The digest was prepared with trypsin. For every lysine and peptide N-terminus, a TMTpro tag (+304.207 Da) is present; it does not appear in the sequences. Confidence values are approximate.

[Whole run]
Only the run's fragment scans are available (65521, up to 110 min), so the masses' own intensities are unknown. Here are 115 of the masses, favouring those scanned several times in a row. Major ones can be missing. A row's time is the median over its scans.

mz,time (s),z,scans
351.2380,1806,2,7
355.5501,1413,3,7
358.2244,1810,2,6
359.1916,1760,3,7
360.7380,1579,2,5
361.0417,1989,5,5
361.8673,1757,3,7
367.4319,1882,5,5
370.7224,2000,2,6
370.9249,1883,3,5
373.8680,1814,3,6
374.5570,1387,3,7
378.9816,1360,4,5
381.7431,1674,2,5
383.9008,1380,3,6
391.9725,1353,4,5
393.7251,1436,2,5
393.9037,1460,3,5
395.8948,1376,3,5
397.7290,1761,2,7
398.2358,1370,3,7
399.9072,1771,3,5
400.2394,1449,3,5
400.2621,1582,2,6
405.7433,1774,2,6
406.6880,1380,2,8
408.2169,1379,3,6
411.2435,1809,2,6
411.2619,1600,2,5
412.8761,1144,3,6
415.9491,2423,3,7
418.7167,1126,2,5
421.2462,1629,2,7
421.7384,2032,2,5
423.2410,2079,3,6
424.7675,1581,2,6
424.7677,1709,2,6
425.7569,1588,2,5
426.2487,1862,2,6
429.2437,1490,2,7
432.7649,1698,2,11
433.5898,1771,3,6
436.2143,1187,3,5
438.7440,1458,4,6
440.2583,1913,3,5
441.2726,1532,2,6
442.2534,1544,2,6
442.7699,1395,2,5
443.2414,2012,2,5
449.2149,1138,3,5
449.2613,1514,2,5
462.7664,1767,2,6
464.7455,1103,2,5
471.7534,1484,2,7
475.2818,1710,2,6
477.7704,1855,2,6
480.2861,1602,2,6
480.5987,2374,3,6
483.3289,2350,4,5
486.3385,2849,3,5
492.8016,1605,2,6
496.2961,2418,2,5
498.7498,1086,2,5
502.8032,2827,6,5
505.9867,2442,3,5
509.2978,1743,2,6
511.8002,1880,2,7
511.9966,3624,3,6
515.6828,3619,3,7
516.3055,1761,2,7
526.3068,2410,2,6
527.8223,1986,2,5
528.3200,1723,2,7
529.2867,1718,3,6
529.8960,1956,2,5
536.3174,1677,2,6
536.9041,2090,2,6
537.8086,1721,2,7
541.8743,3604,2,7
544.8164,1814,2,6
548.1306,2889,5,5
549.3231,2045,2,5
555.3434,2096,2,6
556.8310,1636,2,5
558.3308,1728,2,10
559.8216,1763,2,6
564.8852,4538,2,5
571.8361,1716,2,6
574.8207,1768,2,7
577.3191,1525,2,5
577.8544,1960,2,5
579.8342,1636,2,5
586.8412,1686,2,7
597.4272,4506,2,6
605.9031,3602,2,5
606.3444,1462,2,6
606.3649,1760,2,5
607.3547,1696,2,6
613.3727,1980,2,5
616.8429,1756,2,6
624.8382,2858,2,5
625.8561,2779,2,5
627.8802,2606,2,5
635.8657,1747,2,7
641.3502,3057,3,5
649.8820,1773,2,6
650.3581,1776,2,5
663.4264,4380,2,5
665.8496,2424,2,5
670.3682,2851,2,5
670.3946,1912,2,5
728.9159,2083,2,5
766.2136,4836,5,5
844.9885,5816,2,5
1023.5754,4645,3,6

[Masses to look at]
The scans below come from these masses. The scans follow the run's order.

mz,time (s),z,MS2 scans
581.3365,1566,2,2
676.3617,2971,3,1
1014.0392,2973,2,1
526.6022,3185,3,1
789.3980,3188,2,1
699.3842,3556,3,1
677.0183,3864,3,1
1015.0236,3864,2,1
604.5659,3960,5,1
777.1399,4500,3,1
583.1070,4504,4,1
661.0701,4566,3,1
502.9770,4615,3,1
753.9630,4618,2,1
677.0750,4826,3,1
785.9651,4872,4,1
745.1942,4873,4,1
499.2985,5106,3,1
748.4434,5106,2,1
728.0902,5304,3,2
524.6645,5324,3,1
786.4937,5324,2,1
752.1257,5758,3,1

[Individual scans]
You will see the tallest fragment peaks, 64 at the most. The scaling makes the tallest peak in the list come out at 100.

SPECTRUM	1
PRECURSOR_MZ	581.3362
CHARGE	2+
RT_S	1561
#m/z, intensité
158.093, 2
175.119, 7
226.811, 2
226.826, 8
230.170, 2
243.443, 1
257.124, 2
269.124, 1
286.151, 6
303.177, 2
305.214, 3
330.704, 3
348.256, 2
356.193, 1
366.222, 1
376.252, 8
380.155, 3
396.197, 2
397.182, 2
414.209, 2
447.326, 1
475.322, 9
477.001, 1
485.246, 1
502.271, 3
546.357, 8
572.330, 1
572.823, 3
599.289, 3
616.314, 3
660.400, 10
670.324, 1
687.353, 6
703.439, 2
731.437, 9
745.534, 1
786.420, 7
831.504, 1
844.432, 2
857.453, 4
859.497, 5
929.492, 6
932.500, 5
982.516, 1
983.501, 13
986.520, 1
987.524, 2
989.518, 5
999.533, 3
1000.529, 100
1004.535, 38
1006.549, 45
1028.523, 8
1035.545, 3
Ions assigned:
158.093 → y1-NH3+
175.119 → y1+
257.124 → int. ANA
286.151 → y2-NH3+
303.177 → y2+
305.214 → tag ion
348.256 → a1+
356.193 → int. VANA
376.252 → b1+
414.209 → y3-NH3+
447.326 → a2+
475.322 → b2+
485.246 → y4-NH3+
502.271 → y4+
546.357 → b3+
572.330 → parent-H2O++
572.823 → parent-NH3++
599.289 → y5-NH3+
616.314 → y5+
660.400 → b4+
670.324 → y6-NH3+
687.353 → y6+
703.439 → a5+
731.437 → b5+
786.420 → y7+
831.504 → a6+
859.497 → b6+
Leading candidate: AVANAQQR, 99%

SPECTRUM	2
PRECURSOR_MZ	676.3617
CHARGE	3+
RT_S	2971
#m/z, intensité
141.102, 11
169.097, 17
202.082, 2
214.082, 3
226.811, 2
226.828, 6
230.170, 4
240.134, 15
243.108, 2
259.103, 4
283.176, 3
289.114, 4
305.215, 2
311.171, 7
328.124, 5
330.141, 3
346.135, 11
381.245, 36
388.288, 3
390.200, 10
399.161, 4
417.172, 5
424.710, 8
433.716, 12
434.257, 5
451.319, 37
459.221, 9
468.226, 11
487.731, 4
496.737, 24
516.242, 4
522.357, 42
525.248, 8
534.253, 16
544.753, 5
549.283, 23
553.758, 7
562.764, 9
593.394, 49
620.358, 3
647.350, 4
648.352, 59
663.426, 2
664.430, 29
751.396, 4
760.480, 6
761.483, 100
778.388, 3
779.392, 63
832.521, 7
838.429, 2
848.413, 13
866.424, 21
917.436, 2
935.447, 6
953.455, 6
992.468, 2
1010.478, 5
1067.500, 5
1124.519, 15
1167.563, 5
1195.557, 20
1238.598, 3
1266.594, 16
Ions assigned:
141.102 → int. AP-CO
169.097 → int. AP
202.082 → int. SGG
240.134 → int. AAP
243.108 → int. GGGA
259.103 → int. SGGG
289.114 → int. SSGG
305.215 → tag ion
311.171 → int. AAPA
381.245 → y5++
434.257 → b1+
451.319 → y1+
522.357 → y2+
549.283 → b2+
593.394 → y3+
620.358 → a3+
648.352 → b3+
664.430 → y4+
751.396 → a4+
761.483 → y5+
779.392 → b4+
832.521 → y6+
838.429 → a5+
848.413 → b5-H2O+
866.424 → b5+
935.447 → b6-H2O+
953.455 → b6+
992.468 → b7-H2O+
1010.478 → b7+
1067.500 → b8+
1124.519 → b9+
1167.563 → a10+
1195.557 → b10+
1238.598 → a11+
1266.594 → b11+
Leading candidate: EDVMSSGGGAAPAAAK, 99%

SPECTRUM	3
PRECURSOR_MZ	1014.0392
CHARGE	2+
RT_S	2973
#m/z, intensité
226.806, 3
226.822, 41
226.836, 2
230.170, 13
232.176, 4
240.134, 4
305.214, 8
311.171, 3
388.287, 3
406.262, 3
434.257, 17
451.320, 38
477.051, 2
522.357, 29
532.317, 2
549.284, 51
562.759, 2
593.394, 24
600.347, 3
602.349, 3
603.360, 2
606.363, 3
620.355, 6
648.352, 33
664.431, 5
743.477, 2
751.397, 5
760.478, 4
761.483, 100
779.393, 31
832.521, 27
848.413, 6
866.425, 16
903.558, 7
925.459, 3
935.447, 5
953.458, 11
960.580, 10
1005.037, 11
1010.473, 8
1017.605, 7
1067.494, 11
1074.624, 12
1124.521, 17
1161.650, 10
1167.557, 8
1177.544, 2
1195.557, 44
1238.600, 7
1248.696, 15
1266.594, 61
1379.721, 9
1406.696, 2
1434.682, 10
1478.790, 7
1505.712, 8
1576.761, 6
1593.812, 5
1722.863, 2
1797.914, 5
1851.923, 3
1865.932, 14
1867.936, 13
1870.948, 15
Same neutral mass as scan 2, in a different charge state and at about the same time. The peaks in common include that scan's b10+, b11+, y1+, y2+, y3+, y4+, y5+ and y6+.
Ions assigned:
240.134 → int. AAP
305.214 → tag ion
311.171 → int. AAPA
406.262 → a1+
434.257 → b1+
451.320 → y1+
522.357 → y2+
549.284 → b2+
593.394 → y3+
620.355 → a3+
648.352 → b3+
664.431 → y4+
751.397 → a4+
761.483 → y5+
779.393 → b4+
832.521 → y6+
848.413 → b5-H2O+
866.425 → b5+
903.558 → y7+
925.459 → a6+
935.447 → b6-H2O+
953.458 → b6+
960.580 → y8+
1005.037 → parent-H2O++
1010.473 → b7+
1017.605 → y9+
1067.494 → b8+
1074.624 → y10+
1124.521 → b9+
1161.650 → y11+
1167.557 → a10+
1177.544 → b10-H2O+
1195.557 → b10+
1238.600 → a11+
1248.696 → y12+
1266.594 → b11+
1379.721 → y13+
1406.696 → a13+
1434.682 → b13+
1478.790 → y14+
1505.712 → b14+
1576.761 → b15+
1593.812 → y15+
Leading candidate: EDVMSSGGGAAPAAAK, 99%

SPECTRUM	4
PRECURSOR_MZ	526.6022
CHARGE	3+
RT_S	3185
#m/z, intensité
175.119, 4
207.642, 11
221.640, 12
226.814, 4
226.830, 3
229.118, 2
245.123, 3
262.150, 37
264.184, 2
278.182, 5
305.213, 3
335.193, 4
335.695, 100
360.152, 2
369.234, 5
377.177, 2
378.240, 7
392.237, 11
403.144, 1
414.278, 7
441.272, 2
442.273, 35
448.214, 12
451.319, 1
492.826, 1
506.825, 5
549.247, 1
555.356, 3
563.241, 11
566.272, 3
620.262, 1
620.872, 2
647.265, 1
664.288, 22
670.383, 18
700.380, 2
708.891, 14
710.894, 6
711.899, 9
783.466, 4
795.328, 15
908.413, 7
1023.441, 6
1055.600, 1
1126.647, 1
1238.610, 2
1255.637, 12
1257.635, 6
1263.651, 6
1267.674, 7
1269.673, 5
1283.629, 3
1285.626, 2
Ions assigned:
175.119 → y1+
221.640 → b1++
229.118 → int. LD
245.123 → y2-NH3+
262.150 → y2+
278.182 → b2++
305.213 → tag ion
335.695 → b3++
360.152 → y3-NH3+
377.177 → y3+
392.237 → b4++
403.144 → int. TDAD
414.278 → a1+
442.273 → b1+
448.214 → y4+
555.356 → b2+
563.241 → y5+
647.265 → y6-NH3+
664.288 → y6+
670.383 → b3+
783.466 → b4+
795.328 → y7+
908.413 → y8+
1023.441 → y9+
Leading candidate: HLDLMTDADSR, 99%

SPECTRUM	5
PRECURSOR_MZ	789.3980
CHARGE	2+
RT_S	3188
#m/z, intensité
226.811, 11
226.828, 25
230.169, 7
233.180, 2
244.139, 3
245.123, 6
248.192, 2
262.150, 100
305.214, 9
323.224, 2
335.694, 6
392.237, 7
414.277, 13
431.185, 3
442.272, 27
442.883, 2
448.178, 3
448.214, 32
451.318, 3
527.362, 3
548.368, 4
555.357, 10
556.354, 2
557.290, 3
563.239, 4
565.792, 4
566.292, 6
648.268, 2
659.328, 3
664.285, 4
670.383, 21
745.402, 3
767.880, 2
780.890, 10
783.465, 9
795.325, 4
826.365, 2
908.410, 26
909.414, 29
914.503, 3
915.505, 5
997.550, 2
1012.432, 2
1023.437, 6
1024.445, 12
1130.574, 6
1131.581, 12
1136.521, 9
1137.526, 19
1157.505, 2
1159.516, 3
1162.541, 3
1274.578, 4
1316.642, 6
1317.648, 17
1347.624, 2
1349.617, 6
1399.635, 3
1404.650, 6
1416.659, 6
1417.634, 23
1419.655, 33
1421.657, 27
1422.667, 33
Same neutral mass as scan 4, at another charge and at about the same time. Shared peaks include scan 4's b4+, y2+, y4+, y5+, y6+, y7+, y8+ and y9+.
Ions assigned:
244.139 → y2-H2O+
245.123 → y2-NH3+
262.150 → y2+
305.214 → tag ion
414.277 → a1+
431.185 → y4-NH3+
442.272 → b1+
448.214 → y4+
527.362 → a2+
555.357 → b2+
563.239 → y5+
565.792 → b7++
664.285 → y6+
670.383 → b3+
780.890 → parent-NH3++
783.465 → b4+
795.325 → y7+
908.410 → y8+
909.414 → y8+ isotope
914.503 → b5+
997.550 → b6-H2O+
1023.437 → y9+
1130.574 → b7+
1136.521 → y10+
1316.642 → b9+
Leading candidate: HLDLMTDADSR, 99%

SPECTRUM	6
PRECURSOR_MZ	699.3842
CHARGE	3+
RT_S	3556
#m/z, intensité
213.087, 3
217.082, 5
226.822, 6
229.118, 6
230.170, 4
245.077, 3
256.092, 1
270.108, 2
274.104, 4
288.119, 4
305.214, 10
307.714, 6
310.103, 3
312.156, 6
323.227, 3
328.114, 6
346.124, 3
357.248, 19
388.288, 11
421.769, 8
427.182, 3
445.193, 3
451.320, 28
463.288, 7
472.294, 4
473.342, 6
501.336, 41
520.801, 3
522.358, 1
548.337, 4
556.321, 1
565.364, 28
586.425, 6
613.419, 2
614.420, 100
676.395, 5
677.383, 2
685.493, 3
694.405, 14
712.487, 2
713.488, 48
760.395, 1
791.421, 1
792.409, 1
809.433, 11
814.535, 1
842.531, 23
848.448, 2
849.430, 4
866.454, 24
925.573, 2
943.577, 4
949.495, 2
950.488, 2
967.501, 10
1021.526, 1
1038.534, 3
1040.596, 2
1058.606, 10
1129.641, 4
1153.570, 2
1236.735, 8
Ions assigned:
217.082 → int. TD
229.118 → int. VE
245.077 → int. DE
256.092 → int. TGD-H2O
270.108 → int. TDA-H2O
274.104 → int. TGD
288.119 → int. TDA
305.214 → tag ion
328.114 → int. ETD-H2O
346.124 → int. ETD
445.193 → int. VETD
451.320 → y1+
473.342 → a2+
501.336 → b2+
548.337 → y2-NH3+
565.364 → y2+
586.425 → a3+
614.420 → b3+
676.395 → y3-H2O+
677.383 → y3-NH3+
685.493 → a4+
694.405 → y3+
713.488 → b4+
791.421 → y4-H2O+
792.409 → y4-NH3+
809.433 → y4+
814.535 → a5+
842.531 → b5+
848.448 → y5-H2O+
849.430 → y5-NH3+
866.454 → y5+
925.573 → b6-H2O+
943.577 → b6+
949.495 → y6-H2O+
967.501 → y6+
1038.534 → y7+
1040.596 → b7-H2O+
1058.606 → b7+
1129.641 → b8+
1153.570 → y8+
Leading candidate: PVIVETDATGDENK, 99%

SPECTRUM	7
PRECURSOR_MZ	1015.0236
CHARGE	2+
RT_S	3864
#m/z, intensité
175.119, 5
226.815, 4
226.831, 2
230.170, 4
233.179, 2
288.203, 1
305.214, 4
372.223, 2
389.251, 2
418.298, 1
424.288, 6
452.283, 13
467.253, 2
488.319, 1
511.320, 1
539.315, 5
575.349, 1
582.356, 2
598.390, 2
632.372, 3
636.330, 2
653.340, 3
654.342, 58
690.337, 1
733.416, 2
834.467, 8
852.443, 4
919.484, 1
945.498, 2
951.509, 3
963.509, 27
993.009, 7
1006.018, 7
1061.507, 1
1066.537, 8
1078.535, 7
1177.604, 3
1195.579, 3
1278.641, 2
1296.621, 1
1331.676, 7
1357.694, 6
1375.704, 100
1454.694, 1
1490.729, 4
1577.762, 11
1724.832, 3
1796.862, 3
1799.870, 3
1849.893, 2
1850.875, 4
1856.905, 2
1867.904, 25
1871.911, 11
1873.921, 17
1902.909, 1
Ions assigned:
175.119 → y1+
288.203 → y2+
305.214 → tag ion
372.223 → y3-NH3+
389.251 → y3+
424.288 → a1+
452.283 → b1+
488.319 → y4+
511.320 → a2+
539.315 → b2+
575.349 → y5+
632.372 → y6+
636.330 → b3-H2O+
654.342 → b3+
733.416 → y7+
834.467 → y8+
852.443 → b5+
945.498 → y9-H2O+
951.509 → b6+
963.509 → y9+
1006.018 → parent-H2O++
1061.507 → y10-NH3+
1066.537 → b7+
1078.535 → y10+
1177.604 → y11+
1195.579 → b8+
1278.641 → y12+
1296.621 → b9+
1357.694 → y13-H2O+
1375.704 → y13+
1454.694 → b11+
1490.729 → y14+
1577.762 → y15+
Leading candidate: FSDPTVDETTGSVTLR, 99%

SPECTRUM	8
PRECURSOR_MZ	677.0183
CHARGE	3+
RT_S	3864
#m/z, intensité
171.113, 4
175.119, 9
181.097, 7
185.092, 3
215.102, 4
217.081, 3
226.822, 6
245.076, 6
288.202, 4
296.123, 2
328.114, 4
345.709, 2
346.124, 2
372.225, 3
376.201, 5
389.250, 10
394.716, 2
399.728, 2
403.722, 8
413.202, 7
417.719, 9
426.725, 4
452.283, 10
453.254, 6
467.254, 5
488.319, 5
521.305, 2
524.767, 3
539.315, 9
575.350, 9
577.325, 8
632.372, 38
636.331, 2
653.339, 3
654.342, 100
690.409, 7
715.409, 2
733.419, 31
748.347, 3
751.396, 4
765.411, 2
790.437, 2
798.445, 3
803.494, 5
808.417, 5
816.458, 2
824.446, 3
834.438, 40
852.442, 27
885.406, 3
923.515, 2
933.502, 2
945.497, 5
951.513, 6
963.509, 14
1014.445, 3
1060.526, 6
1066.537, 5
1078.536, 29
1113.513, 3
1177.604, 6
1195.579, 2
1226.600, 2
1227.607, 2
The same neutral mass as scan 7, at another charge and at about the same time. Shared peaks include that scan's y3+, y4+, y5+, y6+, y7+, y9+, y10+ and y11+.
Ions assigned:
175.119 → y1+
215.102 → int. VD
217.081 → int. DE-CO
245.076 → int. DE
288.202 → y2+
328.114 → int. DET-H2O
346.124 → int. DET
372.225 → y3-NH3+
389.250 → y3+
413.202 → int. DPTV
452.283 → b1+
488.319 → y4+
521.305 → b2-H2O+
539.315 → b2+
575.350 → y5+
632.372 → y6+
636.331 → b3-H2O+
654.342 → b3+
715.409 → y7-H2O+
733.419 → y7+
751.396 → b4+
816.458 → y8-H2O+
824.446 → a5+
834.438 → b5-H2O+
852.442 → b5+
923.515 → a6+
933.502 → b6-H2O+
945.497 → y9-H2O+
951.513 → b6+
963.509 → y9+
1060.526 → y10-H2O+
1066.537 → b7+
1078.536 → y10+
1177.604 → y11+
1195.579 → b8+
Leading candidate: FSDPTVDETTGSVTLR, 99%
Likely interfering peptide: GNTILLVEHDEDTIR, 3+, precursor 677.03. Ions: b3+ 577.325, b4+ 690.409, y6+ 748.347, b5+ 803.494, y7+ 885.406, y8+ 1014.445, y9+ 1113.513, y10+ 1226.600

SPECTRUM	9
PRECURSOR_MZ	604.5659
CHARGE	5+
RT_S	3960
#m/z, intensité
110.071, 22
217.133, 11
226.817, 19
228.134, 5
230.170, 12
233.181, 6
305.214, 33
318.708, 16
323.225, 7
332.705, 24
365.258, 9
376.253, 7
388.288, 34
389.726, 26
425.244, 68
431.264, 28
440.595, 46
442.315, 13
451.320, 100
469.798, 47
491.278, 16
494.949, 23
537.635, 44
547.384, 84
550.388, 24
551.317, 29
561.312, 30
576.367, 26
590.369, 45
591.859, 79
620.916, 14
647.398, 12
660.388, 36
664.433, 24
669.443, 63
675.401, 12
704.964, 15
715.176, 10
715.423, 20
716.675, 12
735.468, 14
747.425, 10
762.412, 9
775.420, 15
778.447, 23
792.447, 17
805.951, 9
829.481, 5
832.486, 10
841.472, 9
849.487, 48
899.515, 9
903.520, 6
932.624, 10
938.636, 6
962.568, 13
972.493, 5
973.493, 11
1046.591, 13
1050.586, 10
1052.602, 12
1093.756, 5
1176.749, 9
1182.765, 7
Ions assigned:
110.071 → imm H
305.214 → tag ion
365.258 → y4+++
440.595 → b6+++
442.315 → y2++
451.320 → y1+
469.798 → b3++
494.949 → b7+++
537.635 → b8+++
547.384 → y4++
561.312 → b9+++
591.859 → b5++
620.916 → y5++
660.388 → b6++
669.443 → y6++
704.964 → y7++
805.951 → b8++
841.472 → b9++
1093.756 → y4+
Leading candidate: SNKPFHYQAPFPLKK, 99%
Likely interfering peptide: M(+15.99)VINALNANVK, 3+, precursor 604.36. Ions: y2+ 550.388, b2+ 551.317, y3+ 664.433, y4+ 735.468, b4+ 778.447, b5+ 849.487, b6+ 962.568

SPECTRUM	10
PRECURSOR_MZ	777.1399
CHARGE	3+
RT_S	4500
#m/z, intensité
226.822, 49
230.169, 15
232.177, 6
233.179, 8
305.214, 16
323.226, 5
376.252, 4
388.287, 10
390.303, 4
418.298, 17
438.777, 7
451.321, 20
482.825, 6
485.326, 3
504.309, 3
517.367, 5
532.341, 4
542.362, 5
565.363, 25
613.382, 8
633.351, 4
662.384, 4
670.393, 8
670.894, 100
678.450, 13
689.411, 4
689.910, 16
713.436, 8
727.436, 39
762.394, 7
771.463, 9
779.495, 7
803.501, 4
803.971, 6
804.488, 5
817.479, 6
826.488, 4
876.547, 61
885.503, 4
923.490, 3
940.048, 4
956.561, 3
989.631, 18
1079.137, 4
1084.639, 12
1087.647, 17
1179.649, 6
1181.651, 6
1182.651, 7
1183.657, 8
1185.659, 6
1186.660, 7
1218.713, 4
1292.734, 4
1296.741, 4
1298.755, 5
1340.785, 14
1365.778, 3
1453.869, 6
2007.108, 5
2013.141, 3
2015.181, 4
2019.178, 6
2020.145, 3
Ions assigned:
305.214 → tag ion
390.303 → a1+
418.298 → b1+
438.777 → y5++
451.321 → y1+
482.825 → b3++
532.341 → b2+
565.363 → y2+
613.382 → b5++
662.384 → b6-NH3++
670.894 → b6++
678.450 → y3+
727.436 → b7++
771.463 → parent-NH3+++
779.495 → y4+
817.479 → b9-H2O++
826.488 → b9++
876.547 → y5+
940.048 → b11++
956.561 → y11++
989.631 → y6+
1218.713 → y8+
1340.785 → b6+
1365.778 → y9+
1453.869 → b7+
Leading candidate: LNKFNDLPTLNK, 99%

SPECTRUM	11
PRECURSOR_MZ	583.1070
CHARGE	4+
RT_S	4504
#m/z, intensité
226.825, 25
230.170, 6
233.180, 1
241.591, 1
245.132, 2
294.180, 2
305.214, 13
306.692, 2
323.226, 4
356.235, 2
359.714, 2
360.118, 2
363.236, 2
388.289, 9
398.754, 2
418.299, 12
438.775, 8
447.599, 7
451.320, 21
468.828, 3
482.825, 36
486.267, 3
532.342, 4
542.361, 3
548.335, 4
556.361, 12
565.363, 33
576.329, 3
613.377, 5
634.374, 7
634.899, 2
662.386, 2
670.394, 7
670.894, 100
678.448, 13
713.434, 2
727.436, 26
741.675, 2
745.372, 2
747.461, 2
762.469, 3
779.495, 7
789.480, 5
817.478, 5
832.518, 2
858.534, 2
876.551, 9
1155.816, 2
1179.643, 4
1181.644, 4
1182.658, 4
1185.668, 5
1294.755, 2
The same neutral mass as scan 10, in a different charge state and at about the same time. Recurring here: that scan's b6++, b7++, y1+, y2+, y3+, y4+, y5+ and y5++.
Ions assigned:
305.214 → tag ion
418.299 → b1+
438.775 → y5++
451.320 → y1+
482.825 → b3++
532.342 → b2+
548.335 → y2-NH3+
556.361 → b4++
565.363 → y2+
613.377 → b5++
662.386 → b6-NH3++
670.894 → b6++
678.448 → y3+
727.436 → b7++
762.469 → y4-NH3+
779.495 → y4+
817.478 → b9-H2O++
858.534 → y5-H2O+
876.551 → y5+
Leading candidate: LNKFNDLPTLNK, 99%

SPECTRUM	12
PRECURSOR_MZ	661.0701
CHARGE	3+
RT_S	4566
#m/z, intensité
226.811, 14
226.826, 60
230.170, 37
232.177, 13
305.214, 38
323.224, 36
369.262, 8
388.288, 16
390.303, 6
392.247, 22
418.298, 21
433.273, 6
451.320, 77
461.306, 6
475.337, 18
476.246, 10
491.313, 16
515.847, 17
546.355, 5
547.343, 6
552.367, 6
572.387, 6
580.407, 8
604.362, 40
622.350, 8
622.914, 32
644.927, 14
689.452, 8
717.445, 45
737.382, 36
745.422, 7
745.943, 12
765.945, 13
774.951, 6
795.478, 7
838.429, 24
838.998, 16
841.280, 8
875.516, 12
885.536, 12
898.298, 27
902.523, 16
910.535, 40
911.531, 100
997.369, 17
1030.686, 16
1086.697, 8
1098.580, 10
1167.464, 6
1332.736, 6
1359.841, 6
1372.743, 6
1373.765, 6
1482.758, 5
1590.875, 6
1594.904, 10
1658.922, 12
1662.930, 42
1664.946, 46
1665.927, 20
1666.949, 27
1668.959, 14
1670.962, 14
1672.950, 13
Ions assigned:
305.214 → tag ion
392.247 → b1+
451.320 → y1+
491.313 → b2+
515.847 → y3++
572.387 → y4++
622.350 → b3+
622.914 → y5++
737.382 → b4+
745.943 → y7++
765.945 → b8++
795.478 → y8++
838.429 → b5+
1030.686 → y3+
1098.580 → b7+
1359.841 → y6+
Leading candidate: SVMDTIFKK, 99%

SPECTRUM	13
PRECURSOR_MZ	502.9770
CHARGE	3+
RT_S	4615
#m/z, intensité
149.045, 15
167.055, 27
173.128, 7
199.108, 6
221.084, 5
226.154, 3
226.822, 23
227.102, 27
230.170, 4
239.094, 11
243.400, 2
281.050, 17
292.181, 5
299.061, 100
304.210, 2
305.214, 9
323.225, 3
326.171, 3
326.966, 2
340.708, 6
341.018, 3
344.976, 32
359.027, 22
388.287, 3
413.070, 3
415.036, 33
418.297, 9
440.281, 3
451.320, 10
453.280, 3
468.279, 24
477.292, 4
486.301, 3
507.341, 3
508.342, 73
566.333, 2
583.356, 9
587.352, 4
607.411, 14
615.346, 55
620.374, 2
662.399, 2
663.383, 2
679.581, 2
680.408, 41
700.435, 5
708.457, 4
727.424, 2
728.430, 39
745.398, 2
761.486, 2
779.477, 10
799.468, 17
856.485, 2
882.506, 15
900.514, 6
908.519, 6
Ions assigned:
304.210 → y3++
305.214 → tag ion
440.281 → a1+
451.320 → y1+
468.279 → b1+
508.342 → y2+
587.352 → a2+
607.411 → y3+
615.346 → b2+
700.435 → a3+
708.457 → y4+
728.430 → b3+
761.486 → y5-H2O+
799.468 → b4+
882.506 → b5-H2O+
900.514 → b5+
Leading candidate: YFLATVGK, 99%

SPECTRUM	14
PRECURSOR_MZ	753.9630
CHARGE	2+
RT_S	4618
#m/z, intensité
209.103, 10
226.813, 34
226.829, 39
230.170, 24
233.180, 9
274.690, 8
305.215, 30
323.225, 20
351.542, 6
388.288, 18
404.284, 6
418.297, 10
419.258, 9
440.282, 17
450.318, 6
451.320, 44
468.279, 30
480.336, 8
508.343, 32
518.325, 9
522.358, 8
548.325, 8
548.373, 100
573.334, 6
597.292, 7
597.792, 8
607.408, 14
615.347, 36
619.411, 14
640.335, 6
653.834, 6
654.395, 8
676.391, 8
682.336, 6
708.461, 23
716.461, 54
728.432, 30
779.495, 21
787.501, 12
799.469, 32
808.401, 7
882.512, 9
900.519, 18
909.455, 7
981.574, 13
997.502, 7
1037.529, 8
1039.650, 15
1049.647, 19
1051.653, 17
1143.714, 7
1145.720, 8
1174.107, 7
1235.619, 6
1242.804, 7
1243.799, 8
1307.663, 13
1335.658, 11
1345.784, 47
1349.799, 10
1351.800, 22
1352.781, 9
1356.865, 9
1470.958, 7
Same neutral mass as scan 13, at another charge and at about the same time. Shared peaks include scan 13's b2+, b3+, b4+, b5+, y1+, y2+, y3+ and y4+.
Ions assigned:
305.215 → tag ion
440.282 → a1+
451.320 → y1+
468.279 → b1+
508.343 → y2+
607.408 → y3+
615.347 → b2+
708.461 → y4+
728.432 → b3+
779.495 → y5+
799.469 → b4+
882.512 → b5-H2O+
900.519 → b5+
981.574 → b6-H2O+
1039.650 → y7+
Leading candidate: YFLATVGK, 99%

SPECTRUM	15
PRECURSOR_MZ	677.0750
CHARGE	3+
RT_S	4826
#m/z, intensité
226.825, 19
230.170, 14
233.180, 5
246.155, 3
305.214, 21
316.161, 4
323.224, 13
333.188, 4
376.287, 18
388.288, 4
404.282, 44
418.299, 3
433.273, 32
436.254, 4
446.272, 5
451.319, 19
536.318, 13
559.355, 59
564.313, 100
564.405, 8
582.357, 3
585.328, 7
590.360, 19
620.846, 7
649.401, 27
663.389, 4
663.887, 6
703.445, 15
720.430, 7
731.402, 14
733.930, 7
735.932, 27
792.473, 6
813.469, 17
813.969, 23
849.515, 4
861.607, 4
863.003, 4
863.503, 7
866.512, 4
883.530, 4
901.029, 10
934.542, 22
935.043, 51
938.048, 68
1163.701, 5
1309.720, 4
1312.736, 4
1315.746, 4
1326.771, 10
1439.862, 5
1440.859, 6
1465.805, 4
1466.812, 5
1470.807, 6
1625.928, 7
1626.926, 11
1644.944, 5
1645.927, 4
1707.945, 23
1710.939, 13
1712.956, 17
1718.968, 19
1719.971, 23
Ions assigned:
246.155 → y2+
305.214 → tag ion
316.161 → y3-NH3+
333.188 → y3+
376.287 → a1+
404.282 → b1+
446.272 → y4+
559.355 → y5+
582.357 → y8++
590.360 → b2+
663.887 → y9++
703.445 → b3+
720.430 → y10++
731.402 → y7+
735.932 → b7++
792.473 → b8++
813.469 → y11++
813.969 → y11++ isotope
866.512 → b4+
883.530 → b10-H2O++
1163.701 → y8+
1326.771 → y9+
1439.862 → y10+
1440.859 → y10+ isotope
1625.928 → y11+
1626.926 → y11+ isotope
Leading candidate: VWIYKGDILSAR, 99%

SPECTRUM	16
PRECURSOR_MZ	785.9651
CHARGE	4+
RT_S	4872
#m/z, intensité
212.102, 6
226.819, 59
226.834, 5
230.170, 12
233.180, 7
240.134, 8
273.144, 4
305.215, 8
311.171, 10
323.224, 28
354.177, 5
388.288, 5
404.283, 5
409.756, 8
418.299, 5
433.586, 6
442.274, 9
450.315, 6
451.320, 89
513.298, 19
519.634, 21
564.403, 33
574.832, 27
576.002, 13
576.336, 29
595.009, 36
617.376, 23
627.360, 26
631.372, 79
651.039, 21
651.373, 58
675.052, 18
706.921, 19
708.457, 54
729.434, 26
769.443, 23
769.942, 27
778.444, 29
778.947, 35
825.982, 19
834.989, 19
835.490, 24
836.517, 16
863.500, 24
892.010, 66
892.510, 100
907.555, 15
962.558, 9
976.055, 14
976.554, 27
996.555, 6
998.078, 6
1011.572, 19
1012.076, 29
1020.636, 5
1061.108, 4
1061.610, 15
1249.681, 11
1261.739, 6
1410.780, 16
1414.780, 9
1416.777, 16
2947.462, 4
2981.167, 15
Ions assigned:
212.102 → int. GGP
240.134 → int. PAA
305.215 → tag ion
409.756 → y5-H2O++
433.586 → b6+++
451.320 → y1+
564.403 → y2+
576.002 → b11+++
595.009 → b12+++
627.360 → b13+++
651.039 → b14+++
708.457 → y4+
769.443 → b9-H2O++
769.942 → b9-H2O++ isotope
778.444 → b9++
778.947 → b9++ isotope
825.982 → b10-H2O++
834.989 → b10++
835.490 → b10++ isotope
836.517 → y5+
863.500 → b11++
892.010 → b12++
892.510 → b12++ isotope
907.555 → y6+
976.055 → b14++
976.554 → b14++ isotope
1011.572 → b15++
1012.076 → b15++ isotope
1020.636 → y7+
1061.108 → b16++
Leading candidate: KHGGFYLGSIGGPAAVLAQGSIK, 98%

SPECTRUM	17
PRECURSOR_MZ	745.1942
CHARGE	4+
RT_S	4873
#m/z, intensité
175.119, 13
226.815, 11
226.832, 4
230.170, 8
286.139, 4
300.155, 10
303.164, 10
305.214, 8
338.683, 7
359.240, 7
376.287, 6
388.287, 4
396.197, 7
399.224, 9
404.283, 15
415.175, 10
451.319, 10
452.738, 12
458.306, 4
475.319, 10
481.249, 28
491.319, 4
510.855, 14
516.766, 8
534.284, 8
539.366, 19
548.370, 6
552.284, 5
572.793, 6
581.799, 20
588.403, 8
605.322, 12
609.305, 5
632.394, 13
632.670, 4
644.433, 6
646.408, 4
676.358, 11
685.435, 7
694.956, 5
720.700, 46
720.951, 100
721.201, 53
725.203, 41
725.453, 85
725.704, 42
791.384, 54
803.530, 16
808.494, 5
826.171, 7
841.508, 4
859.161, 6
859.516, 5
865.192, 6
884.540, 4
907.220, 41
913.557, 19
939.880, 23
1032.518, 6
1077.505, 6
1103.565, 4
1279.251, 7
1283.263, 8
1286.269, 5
Ions assigned:
175.119 → y1+
305.214 → tag ion
359.240 → y3+
376.287 → a1+
404.283 → b1+
458.306 → y4+
475.319 → b2+
510.855 → b4++
539.366 → b5++
588.403 → b3+
644.433 → b7++
685.435 → y6+
694.956 → b8++
720.700 → parent-H3PO4++++
720.951 → parent-H3PO4++++ isotope
721.201 → parent-H3PO4++++ 2nd isotope
Leading candidate: VAIKGPLTTPVGGGIRS(+79.97)LNVALR, 50% / VAIKGPLTT(+79.97)PVGGGIRSLNVALR, 35%

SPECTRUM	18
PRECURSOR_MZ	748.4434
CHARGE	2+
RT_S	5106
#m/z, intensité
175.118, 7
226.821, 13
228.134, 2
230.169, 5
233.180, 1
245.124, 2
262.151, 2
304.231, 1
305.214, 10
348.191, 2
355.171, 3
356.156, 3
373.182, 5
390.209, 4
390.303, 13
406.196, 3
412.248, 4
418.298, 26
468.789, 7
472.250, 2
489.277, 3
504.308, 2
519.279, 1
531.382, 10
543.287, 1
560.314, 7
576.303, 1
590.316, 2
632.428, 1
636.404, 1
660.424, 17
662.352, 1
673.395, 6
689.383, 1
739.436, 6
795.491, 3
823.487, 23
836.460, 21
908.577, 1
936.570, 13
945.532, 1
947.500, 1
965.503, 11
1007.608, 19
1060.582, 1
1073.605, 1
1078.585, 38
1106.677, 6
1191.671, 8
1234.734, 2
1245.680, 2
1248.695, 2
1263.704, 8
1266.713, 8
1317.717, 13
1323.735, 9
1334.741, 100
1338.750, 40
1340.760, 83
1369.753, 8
Ions assigned:
175.118 → y1+
228.134 → int. VQ
245.124 → y2-NH3+
262.151 → y2+
305.214 → tag ion
348.191 → int. YLA
373.182 → y3-NH3+
390.209 → y3+
390.303 → a1+
406.196 → int. LEY
418.298 → b1+
472.250 → y4-NH3+
489.277 → y4+
519.279 → int. LEYL
531.382 → b2+
543.287 → y5-NH3+
560.314 → y5+
632.428 → a3+
660.424 → b3+
673.395 → y6+
739.436 → parent-H2O++
795.491 → a4+
823.487 → b4+
836.460 → y7+
908.577 → a5+
936.570 → b5+
947.500 → y8-H2O+
965.503 → y8+
1007.608 → b6+
1060.582 → y9-H2O+
1078.585 → y9+
1106.677 → b7+
1234.734 → b8+
Leading candidate: ILEYLAVQSR, 99%

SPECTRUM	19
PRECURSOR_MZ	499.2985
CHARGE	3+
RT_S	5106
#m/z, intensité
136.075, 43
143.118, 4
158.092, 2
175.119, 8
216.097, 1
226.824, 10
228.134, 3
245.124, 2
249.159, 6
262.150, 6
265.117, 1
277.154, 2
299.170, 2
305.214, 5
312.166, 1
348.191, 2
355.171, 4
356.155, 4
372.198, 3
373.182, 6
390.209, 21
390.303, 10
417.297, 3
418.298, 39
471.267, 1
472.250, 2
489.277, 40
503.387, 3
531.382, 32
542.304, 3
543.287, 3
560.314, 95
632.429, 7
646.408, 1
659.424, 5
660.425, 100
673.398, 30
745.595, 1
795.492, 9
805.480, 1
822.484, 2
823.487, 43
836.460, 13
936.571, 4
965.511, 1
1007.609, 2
Same neutral mass as scan 18, in a different charge state and at about the same time. Recurring here: that scan's y1+, y2+, y3+, y4+, y5+, y6+, y7+ and y8+.
Ions assigned:
136.075 → imm Y
158.092 → y1-NH3+
175.119 → y1+
216.097 → int. QS
228.134 → int. VQ
245.124 → y2-NH3+
249.159 → int. YL-CO
262.150 → y2+
277.154 → int. YL
299.170 → int. AVQ
305.214 → tag ion
348.191 → int. YLA
372.198 → y3-H2O+
373.182 → y3-NH3+
390.209 → y3+
390.303 → a1+
418.298 → b1+
471.267 → y4-H2O+
472.250 → y4-NH3+
489.277 → y4+
503.387 → a2+
531.382 → b2+
542.304 → y5-H2O+
543.287 → y5-NH3+
560.314 → y5+
632.429 → a3+
660.425 → b3+
673.398 → y6+
795.492 → a4+
805.480 → b4-H2O+
823.487 → b4+
836.460 → y7+
936.571 → b5+
965.511 → y8+
1007.609 → b6+
Leading candidate: ILEYLAVQSR, 99%

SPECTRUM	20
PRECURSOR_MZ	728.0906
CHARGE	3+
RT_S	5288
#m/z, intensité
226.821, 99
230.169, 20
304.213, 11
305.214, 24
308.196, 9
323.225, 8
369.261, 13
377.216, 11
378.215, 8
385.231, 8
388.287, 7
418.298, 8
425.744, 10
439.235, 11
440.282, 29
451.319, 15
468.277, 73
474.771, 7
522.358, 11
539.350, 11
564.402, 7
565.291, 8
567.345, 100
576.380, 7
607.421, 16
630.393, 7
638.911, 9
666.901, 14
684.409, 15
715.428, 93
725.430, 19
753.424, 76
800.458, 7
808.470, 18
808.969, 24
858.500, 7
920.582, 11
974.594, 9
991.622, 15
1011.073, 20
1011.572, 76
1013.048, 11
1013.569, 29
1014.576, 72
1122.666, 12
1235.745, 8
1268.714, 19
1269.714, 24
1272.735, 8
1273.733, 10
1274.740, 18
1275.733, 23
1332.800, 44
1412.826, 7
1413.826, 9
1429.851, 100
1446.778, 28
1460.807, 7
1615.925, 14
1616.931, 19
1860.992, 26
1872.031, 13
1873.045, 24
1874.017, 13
Ions assigned:
304.213 → y2++
305.214 → tag ion
308.196 → int. PPL
439.235 → int. PPLM
440.282 → a1+
468.277 → b1+
539.350 → a2+
567.345 → b2+
607.421 → y2+
666.901 → y9++
715.428 → y10++
725.430 → a3+
753.424 → b3+
808.470 → y11++
808.969 → y11++ isotope
920.582 → y5+
974.594 → y6-NH3+
991.622 → y6+
1122.666 → y7+
1235.745 → y8+
1332.800 → y9+
1412.826 → y10-NH3+
1413.826 → y10-NH3+ isotope
1429.851 → y10+
1615.925 → y11+
1616.931 → y11+ isotope
Leading candidate: YVWPPLMAAIEKR, 90%

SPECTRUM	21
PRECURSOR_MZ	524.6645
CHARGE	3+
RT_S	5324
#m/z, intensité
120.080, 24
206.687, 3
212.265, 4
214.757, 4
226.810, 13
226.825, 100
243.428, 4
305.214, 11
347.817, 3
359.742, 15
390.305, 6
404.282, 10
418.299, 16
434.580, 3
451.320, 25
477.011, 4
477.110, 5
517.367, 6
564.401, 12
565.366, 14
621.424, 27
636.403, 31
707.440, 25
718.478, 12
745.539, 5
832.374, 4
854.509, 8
Ions assigned:
120.080 → imm F
305.214 → tag ion
359.742 → y4++
390.305 → a1+
418.299 → b1+
451.320 → y1+
564.401 → y2+
565.366 → b2+
621.424 → y3+
636.403 → b3+
707.440 → b4+
718.478 → y4+
854.509 → b5+
Leading candidate: IFAAFPGLK, 99%

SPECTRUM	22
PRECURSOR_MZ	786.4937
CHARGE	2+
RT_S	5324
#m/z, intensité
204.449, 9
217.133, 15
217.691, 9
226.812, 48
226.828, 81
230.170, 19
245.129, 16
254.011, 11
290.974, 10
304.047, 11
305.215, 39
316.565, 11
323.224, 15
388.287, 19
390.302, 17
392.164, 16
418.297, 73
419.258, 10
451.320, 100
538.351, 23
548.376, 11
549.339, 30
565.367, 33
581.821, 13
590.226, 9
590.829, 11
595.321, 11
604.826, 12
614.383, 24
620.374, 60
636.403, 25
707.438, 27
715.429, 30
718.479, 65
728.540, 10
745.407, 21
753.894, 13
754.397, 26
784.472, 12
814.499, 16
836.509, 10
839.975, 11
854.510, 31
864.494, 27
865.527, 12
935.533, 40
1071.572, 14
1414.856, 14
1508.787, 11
The same neutral mass as scan 21, in a different charge state and at about the same time. Shared peaks include scan 21's b1+, b2+, b3+, b4+, b5+, y1+ and y4+.
Ions assigned:
305.215 → tag ion
390.302 → a1+
418.297 → b1+
451.320 → y1+
565.367 → b2+
636.403 → b3+
707.438 → b4+
718.479 → y4+
854.510 → b5+
Leading candidate: IFAAFPGLK, 98%

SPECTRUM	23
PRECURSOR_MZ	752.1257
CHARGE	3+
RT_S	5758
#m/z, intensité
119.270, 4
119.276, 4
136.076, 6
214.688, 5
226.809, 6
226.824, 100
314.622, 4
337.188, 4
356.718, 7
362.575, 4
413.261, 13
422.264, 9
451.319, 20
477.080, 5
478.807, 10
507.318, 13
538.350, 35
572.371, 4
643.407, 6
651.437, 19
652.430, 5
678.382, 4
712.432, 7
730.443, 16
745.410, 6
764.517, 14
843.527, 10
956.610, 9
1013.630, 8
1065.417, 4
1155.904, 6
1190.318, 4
Ions assigned:
136.076 → imm Y
451.319 → y1+
538.350 → y2+
572.371 → b3+
643.407 → b4+
651.437 → y3+
712.432 → b5-H2O+
730.443 → b5+
764.517 → y4+
843.527 → b6+
956.610 → b7+
1013.630 → b8+
Leading candidate: GPLASILGYSQVILSK, 99%

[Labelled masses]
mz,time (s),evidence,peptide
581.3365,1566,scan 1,AVANAQQR
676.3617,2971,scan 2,EDVMSSGGGAAPAAAK
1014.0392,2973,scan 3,EDVMSSGGGAAPAAAK
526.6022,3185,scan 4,HLDLMTDADSR
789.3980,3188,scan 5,HLDLMTDADSR
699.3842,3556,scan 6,PVIVETDATGDENK
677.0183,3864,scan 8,FSDPTVDETTGSVTLR
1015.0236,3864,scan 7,FSDPTVDETTGSVTLR
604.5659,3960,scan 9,SNKPFHYQAPFPLKK
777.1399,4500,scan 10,LNKFNDLPTLNK
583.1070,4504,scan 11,LNKFNDLPTLNK
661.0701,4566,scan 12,SVMDTIFKK
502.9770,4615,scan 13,YFLATVGK
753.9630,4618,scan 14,YFLATVGK
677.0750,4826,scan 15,VWIYKGDILSAR
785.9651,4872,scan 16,KHGGFYLGSIGGPAAVLAQGSIK
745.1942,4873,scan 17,VAIKGPLTTPVGGGIRS(+79.97)LNVALR (site uncertain)
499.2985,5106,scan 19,ILEYLAVQSR
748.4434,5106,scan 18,ILEYLAVQSR
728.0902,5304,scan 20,YVWPPLMAAIEKR
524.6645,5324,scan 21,IFAAFPGLK
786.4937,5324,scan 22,IFAAFPGLK
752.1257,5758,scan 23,GPLASILGYSQVILSK